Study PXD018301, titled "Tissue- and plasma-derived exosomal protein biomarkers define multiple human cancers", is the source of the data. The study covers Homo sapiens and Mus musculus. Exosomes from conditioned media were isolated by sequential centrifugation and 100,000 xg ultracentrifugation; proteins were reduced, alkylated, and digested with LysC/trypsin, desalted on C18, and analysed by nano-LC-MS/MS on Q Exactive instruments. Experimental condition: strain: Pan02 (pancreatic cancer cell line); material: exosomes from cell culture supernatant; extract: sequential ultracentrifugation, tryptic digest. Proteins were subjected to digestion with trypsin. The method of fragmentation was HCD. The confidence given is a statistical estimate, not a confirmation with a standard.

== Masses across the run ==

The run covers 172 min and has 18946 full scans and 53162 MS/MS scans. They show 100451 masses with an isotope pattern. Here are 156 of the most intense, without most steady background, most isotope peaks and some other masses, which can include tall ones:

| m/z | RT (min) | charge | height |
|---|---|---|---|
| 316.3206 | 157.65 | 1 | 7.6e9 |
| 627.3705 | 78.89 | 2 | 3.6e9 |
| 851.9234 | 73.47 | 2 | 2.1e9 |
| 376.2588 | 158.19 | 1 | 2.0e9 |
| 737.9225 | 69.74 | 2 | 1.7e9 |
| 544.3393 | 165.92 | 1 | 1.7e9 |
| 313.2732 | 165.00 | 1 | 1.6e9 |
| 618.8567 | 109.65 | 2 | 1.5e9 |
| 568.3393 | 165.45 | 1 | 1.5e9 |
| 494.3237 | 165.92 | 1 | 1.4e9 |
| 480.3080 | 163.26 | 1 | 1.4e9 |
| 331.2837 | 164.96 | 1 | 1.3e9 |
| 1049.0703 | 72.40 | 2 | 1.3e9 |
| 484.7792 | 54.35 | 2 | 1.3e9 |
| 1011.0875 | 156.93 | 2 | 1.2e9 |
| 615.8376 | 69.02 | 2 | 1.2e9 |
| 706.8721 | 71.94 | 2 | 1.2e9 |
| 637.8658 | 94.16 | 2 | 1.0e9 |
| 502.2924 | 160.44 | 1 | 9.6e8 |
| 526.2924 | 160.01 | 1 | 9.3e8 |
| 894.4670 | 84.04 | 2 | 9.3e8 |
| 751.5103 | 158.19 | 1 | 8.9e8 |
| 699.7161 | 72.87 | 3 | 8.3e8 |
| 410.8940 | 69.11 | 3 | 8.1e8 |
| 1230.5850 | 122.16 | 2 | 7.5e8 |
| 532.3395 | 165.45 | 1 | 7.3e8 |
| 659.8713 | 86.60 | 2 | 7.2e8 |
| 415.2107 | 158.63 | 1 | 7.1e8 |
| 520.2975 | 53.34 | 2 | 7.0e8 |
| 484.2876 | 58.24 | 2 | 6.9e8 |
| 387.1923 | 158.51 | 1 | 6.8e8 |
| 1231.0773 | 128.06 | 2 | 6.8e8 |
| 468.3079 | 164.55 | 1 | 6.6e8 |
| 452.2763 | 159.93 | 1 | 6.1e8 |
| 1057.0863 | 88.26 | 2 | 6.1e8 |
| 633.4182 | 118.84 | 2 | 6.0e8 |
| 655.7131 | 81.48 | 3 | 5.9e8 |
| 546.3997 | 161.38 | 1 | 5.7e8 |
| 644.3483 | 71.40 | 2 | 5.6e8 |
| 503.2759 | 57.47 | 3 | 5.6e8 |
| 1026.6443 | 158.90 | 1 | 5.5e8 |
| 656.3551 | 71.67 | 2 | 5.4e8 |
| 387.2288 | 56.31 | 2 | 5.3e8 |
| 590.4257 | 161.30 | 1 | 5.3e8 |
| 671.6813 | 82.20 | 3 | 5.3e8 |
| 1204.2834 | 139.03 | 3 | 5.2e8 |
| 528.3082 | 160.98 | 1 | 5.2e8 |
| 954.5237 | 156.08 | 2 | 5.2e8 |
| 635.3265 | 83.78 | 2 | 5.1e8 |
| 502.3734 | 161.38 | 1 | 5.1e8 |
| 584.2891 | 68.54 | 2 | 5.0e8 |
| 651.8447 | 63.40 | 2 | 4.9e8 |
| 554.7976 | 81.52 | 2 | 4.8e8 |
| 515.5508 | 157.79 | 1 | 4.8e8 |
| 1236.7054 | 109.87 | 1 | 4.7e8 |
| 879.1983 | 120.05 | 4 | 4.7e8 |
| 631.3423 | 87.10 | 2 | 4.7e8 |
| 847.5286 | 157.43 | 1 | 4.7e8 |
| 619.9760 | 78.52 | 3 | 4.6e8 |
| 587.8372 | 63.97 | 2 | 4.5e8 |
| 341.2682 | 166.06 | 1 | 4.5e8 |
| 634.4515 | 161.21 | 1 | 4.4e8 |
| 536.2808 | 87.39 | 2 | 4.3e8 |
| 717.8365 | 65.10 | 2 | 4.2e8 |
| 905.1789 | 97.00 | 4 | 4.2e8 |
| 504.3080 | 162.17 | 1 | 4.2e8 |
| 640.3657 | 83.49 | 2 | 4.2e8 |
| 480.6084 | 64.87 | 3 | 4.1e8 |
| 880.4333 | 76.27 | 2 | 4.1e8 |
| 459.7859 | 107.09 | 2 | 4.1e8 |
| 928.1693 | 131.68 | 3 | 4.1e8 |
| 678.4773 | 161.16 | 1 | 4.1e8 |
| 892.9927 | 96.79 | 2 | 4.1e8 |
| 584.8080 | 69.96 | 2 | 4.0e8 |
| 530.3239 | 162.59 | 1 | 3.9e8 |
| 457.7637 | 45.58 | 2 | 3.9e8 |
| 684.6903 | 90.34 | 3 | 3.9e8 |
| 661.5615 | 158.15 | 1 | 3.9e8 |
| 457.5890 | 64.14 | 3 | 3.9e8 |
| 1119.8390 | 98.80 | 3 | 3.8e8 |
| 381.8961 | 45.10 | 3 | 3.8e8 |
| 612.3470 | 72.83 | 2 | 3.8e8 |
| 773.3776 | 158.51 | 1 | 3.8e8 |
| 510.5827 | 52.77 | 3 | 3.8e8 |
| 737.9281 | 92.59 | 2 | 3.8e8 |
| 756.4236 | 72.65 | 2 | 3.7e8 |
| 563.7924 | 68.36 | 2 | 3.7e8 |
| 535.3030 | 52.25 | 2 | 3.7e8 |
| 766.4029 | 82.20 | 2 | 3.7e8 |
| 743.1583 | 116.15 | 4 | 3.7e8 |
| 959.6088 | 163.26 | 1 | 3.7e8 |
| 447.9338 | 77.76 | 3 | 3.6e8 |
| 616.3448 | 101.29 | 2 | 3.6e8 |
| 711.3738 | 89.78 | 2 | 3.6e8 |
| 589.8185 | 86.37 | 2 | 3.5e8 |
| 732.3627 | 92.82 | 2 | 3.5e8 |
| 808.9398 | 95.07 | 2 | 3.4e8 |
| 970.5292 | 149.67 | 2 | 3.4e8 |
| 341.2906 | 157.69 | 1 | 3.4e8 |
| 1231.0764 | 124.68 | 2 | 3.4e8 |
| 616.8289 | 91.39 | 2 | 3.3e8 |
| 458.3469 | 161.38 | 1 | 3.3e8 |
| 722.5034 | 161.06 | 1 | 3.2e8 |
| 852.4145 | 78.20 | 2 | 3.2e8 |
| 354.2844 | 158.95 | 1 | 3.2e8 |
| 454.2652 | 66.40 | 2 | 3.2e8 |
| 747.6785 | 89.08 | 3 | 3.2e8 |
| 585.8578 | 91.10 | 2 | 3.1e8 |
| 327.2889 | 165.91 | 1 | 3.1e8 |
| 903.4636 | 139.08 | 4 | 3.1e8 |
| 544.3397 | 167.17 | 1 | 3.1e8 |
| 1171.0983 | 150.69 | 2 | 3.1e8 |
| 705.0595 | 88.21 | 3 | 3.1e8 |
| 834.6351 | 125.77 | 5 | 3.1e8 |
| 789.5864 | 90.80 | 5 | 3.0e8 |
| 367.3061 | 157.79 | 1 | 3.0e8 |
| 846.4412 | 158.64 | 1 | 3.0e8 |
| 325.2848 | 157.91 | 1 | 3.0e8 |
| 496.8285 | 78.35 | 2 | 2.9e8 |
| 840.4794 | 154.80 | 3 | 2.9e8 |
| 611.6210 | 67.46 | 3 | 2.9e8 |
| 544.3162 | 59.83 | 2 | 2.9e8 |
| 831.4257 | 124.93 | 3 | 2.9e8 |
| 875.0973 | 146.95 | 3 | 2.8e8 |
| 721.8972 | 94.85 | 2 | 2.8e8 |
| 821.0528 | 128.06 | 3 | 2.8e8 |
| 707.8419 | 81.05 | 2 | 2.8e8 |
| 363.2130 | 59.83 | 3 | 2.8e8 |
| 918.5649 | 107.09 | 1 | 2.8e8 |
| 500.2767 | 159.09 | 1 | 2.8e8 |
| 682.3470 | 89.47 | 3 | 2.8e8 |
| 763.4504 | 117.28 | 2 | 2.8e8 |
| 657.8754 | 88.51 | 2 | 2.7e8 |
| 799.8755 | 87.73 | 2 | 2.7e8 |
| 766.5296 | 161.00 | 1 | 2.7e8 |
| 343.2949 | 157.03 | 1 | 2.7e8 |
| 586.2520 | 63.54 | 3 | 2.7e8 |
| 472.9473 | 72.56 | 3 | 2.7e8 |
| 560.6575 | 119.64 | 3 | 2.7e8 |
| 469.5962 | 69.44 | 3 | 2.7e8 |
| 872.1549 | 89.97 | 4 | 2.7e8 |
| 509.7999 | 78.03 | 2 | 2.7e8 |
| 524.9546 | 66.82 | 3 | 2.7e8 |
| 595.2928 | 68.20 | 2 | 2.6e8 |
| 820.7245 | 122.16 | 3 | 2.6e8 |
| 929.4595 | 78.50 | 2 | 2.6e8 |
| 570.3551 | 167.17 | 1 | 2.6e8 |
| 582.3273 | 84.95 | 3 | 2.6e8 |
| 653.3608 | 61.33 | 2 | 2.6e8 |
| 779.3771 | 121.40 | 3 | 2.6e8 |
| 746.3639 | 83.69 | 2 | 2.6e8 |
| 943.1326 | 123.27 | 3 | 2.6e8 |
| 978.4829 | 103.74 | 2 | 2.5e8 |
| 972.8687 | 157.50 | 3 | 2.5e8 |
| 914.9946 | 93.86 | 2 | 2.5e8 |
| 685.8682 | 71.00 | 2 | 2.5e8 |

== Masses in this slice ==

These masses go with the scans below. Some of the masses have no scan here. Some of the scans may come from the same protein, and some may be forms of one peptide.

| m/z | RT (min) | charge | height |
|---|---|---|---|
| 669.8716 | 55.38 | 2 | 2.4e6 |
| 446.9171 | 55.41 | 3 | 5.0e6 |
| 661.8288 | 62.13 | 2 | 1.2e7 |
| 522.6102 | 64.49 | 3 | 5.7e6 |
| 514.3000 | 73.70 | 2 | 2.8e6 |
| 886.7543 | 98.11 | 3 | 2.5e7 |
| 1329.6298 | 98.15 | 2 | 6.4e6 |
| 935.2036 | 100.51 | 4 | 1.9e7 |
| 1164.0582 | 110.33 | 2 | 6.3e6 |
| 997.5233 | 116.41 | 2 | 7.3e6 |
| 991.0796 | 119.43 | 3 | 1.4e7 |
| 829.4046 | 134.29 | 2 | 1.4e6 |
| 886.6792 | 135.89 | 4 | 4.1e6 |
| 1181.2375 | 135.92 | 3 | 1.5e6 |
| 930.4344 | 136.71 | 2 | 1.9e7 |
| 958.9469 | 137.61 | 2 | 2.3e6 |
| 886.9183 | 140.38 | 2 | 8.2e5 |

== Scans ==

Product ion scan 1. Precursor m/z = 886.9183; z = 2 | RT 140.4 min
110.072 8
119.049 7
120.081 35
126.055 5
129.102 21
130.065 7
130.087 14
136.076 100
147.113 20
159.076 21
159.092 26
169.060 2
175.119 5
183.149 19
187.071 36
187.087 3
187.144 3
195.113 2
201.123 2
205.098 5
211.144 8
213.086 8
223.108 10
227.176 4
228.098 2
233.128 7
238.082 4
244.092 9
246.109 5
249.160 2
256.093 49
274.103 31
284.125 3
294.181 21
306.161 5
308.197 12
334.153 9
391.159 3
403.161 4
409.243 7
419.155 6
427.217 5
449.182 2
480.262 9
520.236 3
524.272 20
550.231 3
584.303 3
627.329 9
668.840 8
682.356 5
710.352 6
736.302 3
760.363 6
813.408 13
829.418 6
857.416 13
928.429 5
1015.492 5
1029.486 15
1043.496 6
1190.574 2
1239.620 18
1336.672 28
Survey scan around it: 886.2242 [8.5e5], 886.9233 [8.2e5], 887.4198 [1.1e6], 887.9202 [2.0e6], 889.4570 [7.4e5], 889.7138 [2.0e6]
Best match: DASYPPITDWFWFK
Assignment confidence: 99%
From: Basigin (Bsg, P18572)
What each peak is: {"120.081": "F immonium", "129.102": "y1-H2O", "130.087": "y1-NH3", "136.076": "Y immonium", "147.113": "y1", "159.076": "a2", "159.092": "W immonium", "169.060": "b2-H2O", "183.149": "internal PI-CO", "187.071": "b2", "195.113": "internal PP", "211.144": "internal PI", "246.109": "a3", "256.093": "b3-H2O", "274.103": "b3", "294.181": "y2", "306.161": "internal WF-CO", "308.197": "internal PPI", "334.153": "internal WF", "403.161": "internal TDW", "409.243": "internal PPIT", "419.155": "b4-H2O", "427.217": "internal PITD", "449.182": "internal DWF", "480.262": "y3", "520.236": "internal WFW", "524.272": "internal PPITD", "550.231": "internal TDWF", "627.329": "y4", "668.840": "y10^2", "710.352": "internal PPITDW", "760.363": "internal PITDWF", "813.408": "y5", "928.429": "y6", "1029.486": "y7", "1239.620": "y9", "1336.672": "y10"}

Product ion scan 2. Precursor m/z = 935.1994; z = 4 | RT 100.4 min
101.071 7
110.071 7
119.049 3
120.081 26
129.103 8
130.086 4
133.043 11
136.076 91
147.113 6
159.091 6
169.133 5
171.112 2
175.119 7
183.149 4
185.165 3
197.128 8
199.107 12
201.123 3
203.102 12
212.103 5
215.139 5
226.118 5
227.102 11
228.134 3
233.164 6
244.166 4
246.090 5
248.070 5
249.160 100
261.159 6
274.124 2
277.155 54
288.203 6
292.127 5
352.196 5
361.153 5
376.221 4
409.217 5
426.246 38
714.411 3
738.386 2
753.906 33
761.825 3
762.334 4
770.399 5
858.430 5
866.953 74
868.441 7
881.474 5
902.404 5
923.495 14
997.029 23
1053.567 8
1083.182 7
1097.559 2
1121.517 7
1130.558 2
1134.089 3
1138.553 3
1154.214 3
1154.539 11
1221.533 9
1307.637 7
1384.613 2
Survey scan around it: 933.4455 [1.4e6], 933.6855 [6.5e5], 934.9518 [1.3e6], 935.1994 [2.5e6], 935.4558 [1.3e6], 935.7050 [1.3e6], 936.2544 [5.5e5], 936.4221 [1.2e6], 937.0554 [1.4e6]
Best match: YIVDADDRSGEYSC[+57.0215]IFLPEPVGRSEINVEGPPR via the M+1 peak
Assignment confidence: 90%
From: Basigin (Bsg, P18572)
What each peak is: {"120.081": "F immonium", "133.043": "C(cam) immonium", "136.076": "Y immonium", "169.133": "internal PV-CO", "175.119": "y1", "197.128": "internal PV", "199.107": "internal PE-CO", "227.102": "internal PE", "228.134": "internal IN", "233.164": "internal IF-CO", "248.070": "internal SC[+57.0215]", "249.160": "a2", "261.159": "internal IF", "274.124": "internal C[+57.0215]I", "277.155": "b2", "352.196": "y3-NH3", "361.153": "internal SC[+57.0215]I", "376.221": "b3", "409.217": "y4-NH3", "426.246": "y4", "753.906": "y14^2", "866.953": "y16^2", "923.495": "y17^2", "997.029": "y18^2", "1053.567": "y19^2", "1097.559": "y10", "1154.214": "y31^3", "1154.539": "y31^3 iso1", "1221.533": "b11", "1384.613": "b12"}

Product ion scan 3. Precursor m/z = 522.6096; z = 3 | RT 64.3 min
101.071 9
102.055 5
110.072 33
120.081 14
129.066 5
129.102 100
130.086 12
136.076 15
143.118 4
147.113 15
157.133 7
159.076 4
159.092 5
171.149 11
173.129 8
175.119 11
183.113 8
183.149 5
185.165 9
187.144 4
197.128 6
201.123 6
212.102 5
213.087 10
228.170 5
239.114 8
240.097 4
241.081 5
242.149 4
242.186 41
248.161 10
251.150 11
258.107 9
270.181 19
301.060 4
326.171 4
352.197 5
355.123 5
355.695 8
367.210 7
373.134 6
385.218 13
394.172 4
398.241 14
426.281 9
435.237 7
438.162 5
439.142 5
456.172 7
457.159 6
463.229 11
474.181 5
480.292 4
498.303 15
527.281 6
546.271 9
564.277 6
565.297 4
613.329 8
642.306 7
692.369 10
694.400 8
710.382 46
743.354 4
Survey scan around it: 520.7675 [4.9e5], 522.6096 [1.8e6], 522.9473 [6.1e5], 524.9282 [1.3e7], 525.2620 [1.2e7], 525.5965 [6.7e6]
Best match: [+57.0215]-VLQEDTLPDLHTK
Assignment confidence: 75%
Other possibilities: something unlisted, 25%
From: Basigin (Bsg, P18572), if the peptide is right
What each peak is: {"101.071": "Q immonium", "102.055": "E immonium", "110.072": "H immonium", "129.102": "a1", "130.086": "y1-NH3", "147.113": "y1", "213.087": "internal PD", "239.114": "internal HT", "240.097": "internal QE-H2O", "242.149": "internal LQ", "242.186": "a2", "248.161": "y2", "251.150": "internal LH", "258.107": "internal QE", "270.181": "b2", "326.171": "internal LPD", "352.197": "internal LHT", "355.123": "internal QED-H2O", "355.695": "y6^2", "367.210": "y3-H2O", "373.134": "internal QED", "385.218": "y3", "398.241": "b3", "463.229": "internal PDLH", "474.181": "internal QEDT", "480.292": "y4-H2O", "498.303": "y4", "527.281": "b4", "564.277": "internal PDLHT", "613.329": "y5", "642.306": "b5", "692.369": "y6-H2O", "710.382": "y6", "743.354": "b6"}

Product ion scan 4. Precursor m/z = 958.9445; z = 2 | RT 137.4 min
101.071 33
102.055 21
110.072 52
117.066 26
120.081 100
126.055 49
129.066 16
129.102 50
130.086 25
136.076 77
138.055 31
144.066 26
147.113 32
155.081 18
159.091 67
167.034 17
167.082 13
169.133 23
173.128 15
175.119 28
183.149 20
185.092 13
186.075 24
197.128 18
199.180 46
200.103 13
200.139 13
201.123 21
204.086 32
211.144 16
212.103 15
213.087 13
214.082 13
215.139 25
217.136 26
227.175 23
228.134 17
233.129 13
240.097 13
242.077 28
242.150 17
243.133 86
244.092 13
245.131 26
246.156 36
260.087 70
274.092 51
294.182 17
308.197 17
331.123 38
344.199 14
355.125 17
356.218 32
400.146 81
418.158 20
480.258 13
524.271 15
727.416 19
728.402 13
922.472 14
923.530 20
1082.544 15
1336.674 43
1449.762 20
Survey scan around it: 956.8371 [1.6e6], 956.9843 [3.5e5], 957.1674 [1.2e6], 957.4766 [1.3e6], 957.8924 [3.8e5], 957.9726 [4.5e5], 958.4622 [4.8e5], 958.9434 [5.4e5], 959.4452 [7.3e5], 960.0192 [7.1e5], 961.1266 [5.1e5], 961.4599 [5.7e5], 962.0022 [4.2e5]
Relative to scan 1, this peptide measures about 144.05 Da heavier. Shared peaks include that scan's y1, y2, y3 and y10. Moved by the same mass: that scan's b2 to 331.123 (b3 here), b3 to 418.158 (b4 here).
Best match: [+57.0215]-SDASYPPITDWFWFK
Assignment confidence: 70%
Other possibilities: something unlisted, 30%
From: Basigin (Bsg, P18572), if the peptide is right
What each peak is: {"117.066": "a1", "120.081": "F immonium", "129.102": "y1-H2O", "130.086": "y1-NH3", "136.076": "Y immonium", "147.113": "y1", "159.091": "W immonium", "242.077": "b2-H2O", "260.087": "b2", "294.182": "y2", "308.197": "internal PPI", "331.123": "b3", "400.146": "b4-H2O", "418.158": "b4", "480.258": "y3", "524.271": "internal PPITD", "1336.674": "y10"}

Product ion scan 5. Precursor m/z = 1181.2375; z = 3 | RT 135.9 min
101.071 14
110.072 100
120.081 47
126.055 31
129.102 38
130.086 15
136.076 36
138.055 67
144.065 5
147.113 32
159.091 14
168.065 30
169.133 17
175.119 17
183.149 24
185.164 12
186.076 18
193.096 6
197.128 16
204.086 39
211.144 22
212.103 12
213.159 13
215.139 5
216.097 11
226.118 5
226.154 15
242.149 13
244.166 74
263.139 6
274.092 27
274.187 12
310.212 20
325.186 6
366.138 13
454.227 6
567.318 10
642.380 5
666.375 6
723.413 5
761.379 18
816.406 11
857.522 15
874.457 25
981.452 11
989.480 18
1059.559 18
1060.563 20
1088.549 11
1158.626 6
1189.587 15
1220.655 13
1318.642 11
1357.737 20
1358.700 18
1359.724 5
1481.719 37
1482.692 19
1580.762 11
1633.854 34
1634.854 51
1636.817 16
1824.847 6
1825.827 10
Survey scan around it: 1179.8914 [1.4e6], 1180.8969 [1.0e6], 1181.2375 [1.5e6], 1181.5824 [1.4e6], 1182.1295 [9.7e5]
Best match: VLQSEFC[+57.0215]NAVREVYEHVYETVDISSSPEVR
Assignment confidence: 90%
From: Protein lin-7 homolog C (Lin7c, O88952)
What each peak is: {"101.071": "Q immonium", "110.072": "H immonium", "120.081": "F immonium", "136.076": "Y immonium", "175.119": "y1", "185.164": "a2", "213.159": "b2", "274.187": "y2", "761.379": "y7", "874.457": "y8", "981.452": "b16^2", "989.480": "y9", "1088.549": "y10", "1189.587": "y11", "1318.642": "y12", "1481.719": "y13", "1580.762": "y14", "1824.847": "b15"}

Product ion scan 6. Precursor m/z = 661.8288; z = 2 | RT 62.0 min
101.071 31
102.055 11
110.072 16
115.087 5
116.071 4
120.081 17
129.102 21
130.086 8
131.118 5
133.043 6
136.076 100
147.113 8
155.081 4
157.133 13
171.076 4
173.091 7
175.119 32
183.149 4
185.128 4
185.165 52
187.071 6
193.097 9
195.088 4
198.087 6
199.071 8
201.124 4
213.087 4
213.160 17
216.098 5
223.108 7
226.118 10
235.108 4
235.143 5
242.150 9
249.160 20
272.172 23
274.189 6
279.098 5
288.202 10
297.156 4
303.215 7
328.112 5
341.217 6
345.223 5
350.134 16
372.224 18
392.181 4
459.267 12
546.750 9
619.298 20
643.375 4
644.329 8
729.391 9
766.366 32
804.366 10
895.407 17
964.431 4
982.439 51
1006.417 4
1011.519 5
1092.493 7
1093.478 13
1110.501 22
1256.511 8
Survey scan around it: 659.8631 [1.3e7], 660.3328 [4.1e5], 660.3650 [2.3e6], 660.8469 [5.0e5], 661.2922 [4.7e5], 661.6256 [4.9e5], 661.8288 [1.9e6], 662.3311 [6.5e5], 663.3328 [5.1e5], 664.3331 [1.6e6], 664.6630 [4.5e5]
Against scan 5, the neutral mass is about 2219.05 Da lighter. Shared peaks include that scan's b2, y1 and y2.
Best match: VLQSEFC[+57.0215]NAVR
Assignment confidence: 99%
From: Protein lin-7 homolog C (Lin7c, O88952)
What each peak is: {"101.071": "Q immonium", "102.055": "E immonium", "120.081": "F immonium", "133.043": "C(cam) immonium", "175.119": "y1", "185.165": "a2", "213.160": "b2", "274.189": "y2", "341.217": "b3", "345.223": "y3", "459.267": "y4", "546.750": "y9-H2O^2", "619.298": "y5", "766.366": "y6", "895.407": "y7", "964.431": "y8-H2O", "982.439": "y8", "1092.493": "y9-H2O", "1093.478": "y9-NH3", "1110.501": "y9"}

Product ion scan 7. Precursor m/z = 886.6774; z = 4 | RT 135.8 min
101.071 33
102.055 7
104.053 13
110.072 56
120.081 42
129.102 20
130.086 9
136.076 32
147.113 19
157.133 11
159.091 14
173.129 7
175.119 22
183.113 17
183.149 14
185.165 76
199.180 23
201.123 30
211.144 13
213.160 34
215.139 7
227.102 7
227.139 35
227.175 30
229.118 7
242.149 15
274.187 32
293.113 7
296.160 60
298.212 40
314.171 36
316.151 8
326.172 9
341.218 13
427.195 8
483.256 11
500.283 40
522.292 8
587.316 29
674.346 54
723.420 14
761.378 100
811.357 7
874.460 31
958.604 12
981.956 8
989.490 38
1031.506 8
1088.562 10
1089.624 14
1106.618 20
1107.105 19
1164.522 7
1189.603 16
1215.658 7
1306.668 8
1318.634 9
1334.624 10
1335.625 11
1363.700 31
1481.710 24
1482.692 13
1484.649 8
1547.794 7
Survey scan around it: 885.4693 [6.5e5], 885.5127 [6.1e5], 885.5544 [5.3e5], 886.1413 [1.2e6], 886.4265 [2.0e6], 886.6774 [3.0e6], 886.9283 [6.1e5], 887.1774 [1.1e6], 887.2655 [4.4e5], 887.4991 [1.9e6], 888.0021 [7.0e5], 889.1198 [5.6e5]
Best match: VLQSEFC[+57.0215]NAVREVYEHVYETVDISSSPEVR via the M+2 peak
Assignment confidence: 70%
Other possibilities: VLQSEFC[+57.0215]N[+0.9840]AVREVYEHVYETVDISSSPEVR via the M+1 peak, 20%
The 1 Da shift has two readings: isotope or deamidation.
From: Protein lin-7 homolog C (Lin7c, O88952)
What each peak is (top candidate): {"101.071": "Q immonium", "102.055": "E immonium", "110.072": "H immonium", "120.081": "F immonium", "136.076": "Y immonium", "173.129": "internal TV-CO", "175.119": "y1", "183.113": "internal TV-H2O", "185.165": "a2", "201.123": "internal TV", "213.160": "b2", "227.102": "internal PE", "229.118": "internal EV", "242.149": "internal LQ", "274.187": "y2", "293.113": "internal YE", "316.151": "internal TVD", "326.172": "internal PEV", "341.218": "b3", "483.256": "y4-NH3", "500.283": "y4", "587.316": "y5", "674.346": "y6", "761.378": "y7", "874.460": "y8", "989.490": "y9", "1088.562": "y10", "1189.603": "y11", "1334.624": "b22^2", "1481.710": "y13"}

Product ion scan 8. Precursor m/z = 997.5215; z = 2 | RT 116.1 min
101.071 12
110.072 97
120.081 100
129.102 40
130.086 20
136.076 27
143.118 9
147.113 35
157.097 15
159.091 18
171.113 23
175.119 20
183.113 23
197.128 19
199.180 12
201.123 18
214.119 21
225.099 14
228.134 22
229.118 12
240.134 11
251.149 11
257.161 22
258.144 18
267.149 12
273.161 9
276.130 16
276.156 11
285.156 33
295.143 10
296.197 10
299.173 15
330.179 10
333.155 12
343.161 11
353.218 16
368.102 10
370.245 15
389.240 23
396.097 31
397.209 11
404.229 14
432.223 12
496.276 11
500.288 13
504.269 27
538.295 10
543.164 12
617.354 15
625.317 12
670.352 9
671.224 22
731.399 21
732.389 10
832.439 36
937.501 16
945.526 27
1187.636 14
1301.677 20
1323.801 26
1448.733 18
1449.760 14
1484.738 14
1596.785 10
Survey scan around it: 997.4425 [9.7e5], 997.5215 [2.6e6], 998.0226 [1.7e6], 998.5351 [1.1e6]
Best match: no peptide assigned

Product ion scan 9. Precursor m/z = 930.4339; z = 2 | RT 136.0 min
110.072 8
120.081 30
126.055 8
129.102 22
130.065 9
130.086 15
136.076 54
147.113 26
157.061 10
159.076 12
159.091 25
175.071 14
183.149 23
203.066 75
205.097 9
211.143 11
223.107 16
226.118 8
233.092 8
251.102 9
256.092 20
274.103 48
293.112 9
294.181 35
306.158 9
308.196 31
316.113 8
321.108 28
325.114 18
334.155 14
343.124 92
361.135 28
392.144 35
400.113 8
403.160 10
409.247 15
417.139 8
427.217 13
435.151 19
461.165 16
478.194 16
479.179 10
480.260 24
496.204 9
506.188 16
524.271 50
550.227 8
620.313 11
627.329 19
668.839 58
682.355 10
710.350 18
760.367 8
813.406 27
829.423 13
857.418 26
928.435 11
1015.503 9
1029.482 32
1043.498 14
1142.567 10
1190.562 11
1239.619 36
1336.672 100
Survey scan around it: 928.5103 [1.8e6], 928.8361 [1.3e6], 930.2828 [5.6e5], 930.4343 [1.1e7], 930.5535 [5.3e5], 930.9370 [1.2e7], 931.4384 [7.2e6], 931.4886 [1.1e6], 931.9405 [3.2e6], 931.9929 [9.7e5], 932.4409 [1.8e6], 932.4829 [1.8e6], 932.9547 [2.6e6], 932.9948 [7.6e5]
Relative to scan 1, the neutral mass is about 87.03 Da heavier. Recurring here: that scan's y3, y4, y5, y6, y7, y9, y10 and y10^2. Shifted by that mass: that scan's b2 to 274.103 (b3 here), b3 to 361.135 (b4 here).
Best match: SDASYPPITDWFWFK
Assignment confidence: 99%
From: Basigin (Bsg, P18572)
What each peak is: {"120.081": "F immonium", "129.102": "y1-H2O", "130.086": "y1-NH3", "136.076": "Y immonium", "147.113": "y1", "159.076": "internal AS", "159.091": "W immonium", "175.071": "a2", "183.149": "internal PI-CO", "203.066": "b2", "211.143": "internal PI", "223.107": "internal SY-CO", "233.092": "internal SY-H2O", "251.102": "internal SY", "256.092": "b3-H2O", "274.103": "b3", "294.181": "y2", "306.158": "internal WF-CO", "308.196": "internal PPI", "334.155": "internal WF", "343.124": "b4-H2O", "361.135": "b4", "403.160": "internal TDW", "409.247": "internal PPIT", "427.217": "internal PITD", "480.260": "y3", "506.188": "b5-H2O", "524.271": "internal PPITD", "550.227": "internal TDWF", "620.313": "y9^2", "627.329": "y4", "668.839": "y10^2", "710.350": "internal PPITDW", "760.367": "internal PITDWF", "813.406": "y5", "928.435": "y6", "1029.482": "y7", "1142.567": "y8", "1239.619": "y9", "1336.672": "y10"}

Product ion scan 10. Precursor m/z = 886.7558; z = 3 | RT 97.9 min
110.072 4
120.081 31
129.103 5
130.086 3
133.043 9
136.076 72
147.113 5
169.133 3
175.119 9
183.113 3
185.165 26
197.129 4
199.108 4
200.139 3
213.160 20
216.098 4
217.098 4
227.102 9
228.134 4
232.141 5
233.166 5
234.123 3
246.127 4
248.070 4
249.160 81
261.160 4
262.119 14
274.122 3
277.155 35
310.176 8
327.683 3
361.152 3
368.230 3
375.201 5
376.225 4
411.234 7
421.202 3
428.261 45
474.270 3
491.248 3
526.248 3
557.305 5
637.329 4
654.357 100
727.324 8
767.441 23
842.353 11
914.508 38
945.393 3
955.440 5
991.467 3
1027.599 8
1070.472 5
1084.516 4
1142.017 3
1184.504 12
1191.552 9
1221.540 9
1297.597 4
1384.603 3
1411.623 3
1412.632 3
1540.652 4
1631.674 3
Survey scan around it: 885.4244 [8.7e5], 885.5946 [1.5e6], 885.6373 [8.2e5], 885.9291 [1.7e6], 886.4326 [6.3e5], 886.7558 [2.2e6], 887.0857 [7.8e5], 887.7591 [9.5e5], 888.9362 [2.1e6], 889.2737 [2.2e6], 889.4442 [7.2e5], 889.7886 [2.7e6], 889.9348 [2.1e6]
Best match: YIVDADDRSGEYSC[+57.0215]IFLPEPVGR
Assignment confidence: 99%
From: Basigin (Bsg, P18572)
What each peak is: {"120.081": "F immonium", "133.043": "C(cam) immonium", "136.076": "Y immonium", "169.133": "internal PV-CO", "175.119": "y1", "185.165": "internal IV-CO", "197.129": "internal PV", "199.108": "internal PE-CO", "213.160": "internal IV", "227.102": "internal PE", "232.141": "y2", "233.166": "internal IF-CO", "246.127": "internal C[+57.0215]I-CO", "248.070": "internal SC[+57.0215]", "249.160": "a2", "261.160": "internal IF", "274.122": "internal C[+57.0215]I", "277.155": "b2", "327.683": "y6^2", "361.152": "internal SC[+57.0215]I", "376.225": "b3", "411.234": "y4-NH3", "428.261": "y4", "491.248": "b4", "557.305": "y5", "637.329": "y6-NH3", "654.357": "y6", "727.324": "b13-H2O^2", "767.441": "y7", "914.508": "y8", "991.467": "y17^2", "1027.599": "y9", "1084.516": "y19^2", "1142.017": "y20^2", "1191.552": "y21^2", "1221.540": "b11", "1384.603": "b12", "1631.674": "b14"}

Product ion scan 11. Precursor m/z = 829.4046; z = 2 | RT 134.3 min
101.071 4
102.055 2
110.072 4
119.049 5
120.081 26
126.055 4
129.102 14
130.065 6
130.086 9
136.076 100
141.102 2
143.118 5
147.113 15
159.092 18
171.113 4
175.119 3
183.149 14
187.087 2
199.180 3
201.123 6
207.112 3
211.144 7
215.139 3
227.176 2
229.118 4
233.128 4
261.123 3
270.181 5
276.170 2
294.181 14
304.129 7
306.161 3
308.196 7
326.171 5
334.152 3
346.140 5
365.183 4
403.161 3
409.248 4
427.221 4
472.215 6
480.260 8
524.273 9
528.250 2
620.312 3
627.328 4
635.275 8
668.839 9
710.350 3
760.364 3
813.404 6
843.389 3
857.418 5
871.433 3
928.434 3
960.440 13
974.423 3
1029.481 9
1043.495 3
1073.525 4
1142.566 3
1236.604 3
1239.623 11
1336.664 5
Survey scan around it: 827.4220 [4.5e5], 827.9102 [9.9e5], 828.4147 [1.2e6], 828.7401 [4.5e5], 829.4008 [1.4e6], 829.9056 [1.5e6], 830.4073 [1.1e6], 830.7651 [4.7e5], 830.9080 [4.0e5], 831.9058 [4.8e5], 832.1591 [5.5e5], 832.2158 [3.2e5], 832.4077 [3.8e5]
Relative to scan 1, this peptide measures about 115.03 Da lighter. Shared peaks include that scan's y3, y4, y5, y6, y7, y9, y10 and y10^2.
Best match: ASYPPITDWFWFK
Assignment confidence: 99%
From: Basigin (Bsg, P18572)
What each peak is: {"120.081": "F immonium", "129.102": "y1-H2O", "130.086": "y1-NH3", "136.076": "Y immonium", "147.113": "y1", "159.092": "W immonium", "183.149": "internal PI-CO", "211.144": "internal PI", "215.139": "internal IT", "233.128": "internal YP-CO", "261.123": "internal YP", "276.170": "y2-H2O", "294.181": "y2", "304.129": "b3-H2O", "306.161": "internal WF-CO", "308.196": "internal PPI", "334.152": "internal WF", "403.161": "internal TDW", "427.221": "internal PITD", "480.260": "y3", "524.273": "internal PPITD", "620.312": "y9^2", "627.328": "y4", "668.839": "y10^2", "710.350": "internal PPITDW", "760.364": "internal PITDWF", "813.404": "y5", "928.434": "y6", "1029.481": "y7", "1142.566": "y8", "1239.623": "y9", "1336.664": "y10"}

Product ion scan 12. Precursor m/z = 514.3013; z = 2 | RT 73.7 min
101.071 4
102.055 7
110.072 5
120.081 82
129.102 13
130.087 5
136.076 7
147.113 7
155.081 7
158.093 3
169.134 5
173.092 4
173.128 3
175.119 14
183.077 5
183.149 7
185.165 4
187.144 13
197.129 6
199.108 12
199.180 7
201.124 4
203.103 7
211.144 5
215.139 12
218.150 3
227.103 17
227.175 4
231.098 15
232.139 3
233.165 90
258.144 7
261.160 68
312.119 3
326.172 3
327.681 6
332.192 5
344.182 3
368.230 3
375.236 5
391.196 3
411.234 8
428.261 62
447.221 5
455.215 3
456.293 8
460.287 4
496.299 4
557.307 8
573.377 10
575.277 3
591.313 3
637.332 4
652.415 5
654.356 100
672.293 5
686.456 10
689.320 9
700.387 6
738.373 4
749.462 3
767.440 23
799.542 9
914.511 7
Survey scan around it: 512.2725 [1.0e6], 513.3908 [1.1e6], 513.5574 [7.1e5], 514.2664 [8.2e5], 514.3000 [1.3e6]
Against scan 10, the neutral mass is about 1630.66 Da lighter. The peaks in common include that scan's y1, y2, y4, y5, y6, y6^2, y7 and y8.
Best match: IFLPEPVGR
Assignment confidence: 99%
From: Basigin (Bsg, P18572)
What each peak is: {"102.055": "E immonium", "120.081": "F immonium", "158.093": "y1-NH3", "169.134": "internal PV-CO", "175.119": "y1", "183.149": "internal LP-CO", "197.129": "internal PV", "199.108": "internal PE-CO", "211.144": "internal LP", "227.103": "internal PE", "232.139": "y2", "233.165": "a2", "261.160": "b2", "326.172": "internal EPV", "327.681": "y6^2", "411.234": "y4-NH3", "428.261": "y4", "557.307": "y5", "637.332": "y6-NH3", "654.356": "y6", "767.440": "y7", "914.511": "y8"}

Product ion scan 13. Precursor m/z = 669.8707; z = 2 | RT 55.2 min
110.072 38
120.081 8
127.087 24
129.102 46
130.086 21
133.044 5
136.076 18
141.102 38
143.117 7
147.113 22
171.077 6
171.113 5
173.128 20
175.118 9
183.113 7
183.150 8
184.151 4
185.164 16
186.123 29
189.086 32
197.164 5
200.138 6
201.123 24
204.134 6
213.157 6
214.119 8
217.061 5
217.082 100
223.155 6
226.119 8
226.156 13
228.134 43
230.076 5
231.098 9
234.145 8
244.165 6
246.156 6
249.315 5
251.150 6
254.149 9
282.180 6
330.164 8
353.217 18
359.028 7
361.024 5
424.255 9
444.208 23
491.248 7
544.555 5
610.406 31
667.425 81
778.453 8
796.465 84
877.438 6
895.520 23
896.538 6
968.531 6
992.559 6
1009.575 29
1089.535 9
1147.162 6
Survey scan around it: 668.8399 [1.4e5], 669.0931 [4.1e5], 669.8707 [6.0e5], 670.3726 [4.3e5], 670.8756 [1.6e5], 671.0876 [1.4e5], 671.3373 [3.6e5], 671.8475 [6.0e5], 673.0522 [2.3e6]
Best match: SEINVEGPPRIK
Assignment confidence: 99%
From: Basigin (Bsg, P18572)
What each peak is: {"129.102": "y1-H2O", "130.086": "y1-NH3", "147.113": "y1", "186.123": "internal NV-CO", "189.086": "a2", "200.138": "internal IN-CO", "214.119": "internal NV", "217.082": "b2", "228.134": "internal IN", "330.164": "b3", "444.208": "b4", "610.406": "y5", "667.425": "y6", "778.453": "y7-H2O", "796.465": "y7", "992.559": "y9-NH3", "1009.575": "y9"}

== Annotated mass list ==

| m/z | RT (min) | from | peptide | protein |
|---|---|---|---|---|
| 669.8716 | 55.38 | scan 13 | SEINVEGPPRIK | Bsg |
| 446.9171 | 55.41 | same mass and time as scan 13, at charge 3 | SEINVEGPPRIK | Bsg |
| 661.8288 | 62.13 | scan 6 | VLQSEFC[+57.0215]NAVR | Lin7c |
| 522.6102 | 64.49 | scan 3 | [+57.0215]-VLQEDTLPDLHTK (uncertain) | Bsg, if the peptide is right |
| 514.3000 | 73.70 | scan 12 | IFLPEPVGR | Bsg |
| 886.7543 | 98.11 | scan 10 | YIVDADDRSGEYSC[+57.0215]IFLPEPVGR | Bsg |
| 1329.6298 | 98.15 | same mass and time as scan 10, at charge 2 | YIVDADDRSGEYSC[+57.0215]IFLPEPVGR | Bsg |
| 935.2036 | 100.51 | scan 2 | YIVDADDRSGEYSC[+57.0215]IFLPEPVGRSEINVEGPPR via the M+1 peak | Bsg |
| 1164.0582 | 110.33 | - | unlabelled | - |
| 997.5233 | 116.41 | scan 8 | unlabelled | - |
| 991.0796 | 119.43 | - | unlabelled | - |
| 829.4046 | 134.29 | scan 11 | ASYPPITDWFWFK | Bsg |
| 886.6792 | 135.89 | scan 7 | VLQSEFC[+57.0215]NAVREVYEHVYETVDISSSPEVR via the M+2 peak (uncertain) | Lin7c |
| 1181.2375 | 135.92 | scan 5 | VLQSEFC[+57.0215]NAVREVYEHVYETVDISSSPEVR | Lin7c |
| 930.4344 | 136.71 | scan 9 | SDASYPPITDWFWFK | Bsg |
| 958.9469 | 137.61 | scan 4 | [+57.0215]-SDASYPPITDWFWFK (uncertain) | Bsg, if the peptide is right |
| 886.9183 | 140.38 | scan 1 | DASYPPITDWFWFK | Bsg |

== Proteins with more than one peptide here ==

- Scans 1, 2, 9, 10, 11, 12 and 13: 7 peptides of Basigin (Bsg, P18572). These scans cover residues 190-224 and 244-258 of its 389 residues. Scans 3 and 4 may belong here too.
- Scans 5, 6 and 7: 2 peptides of Protein lin-7 homolog C (Lin7c, O88952). These scans cover residues 41-70 of its 197 residues.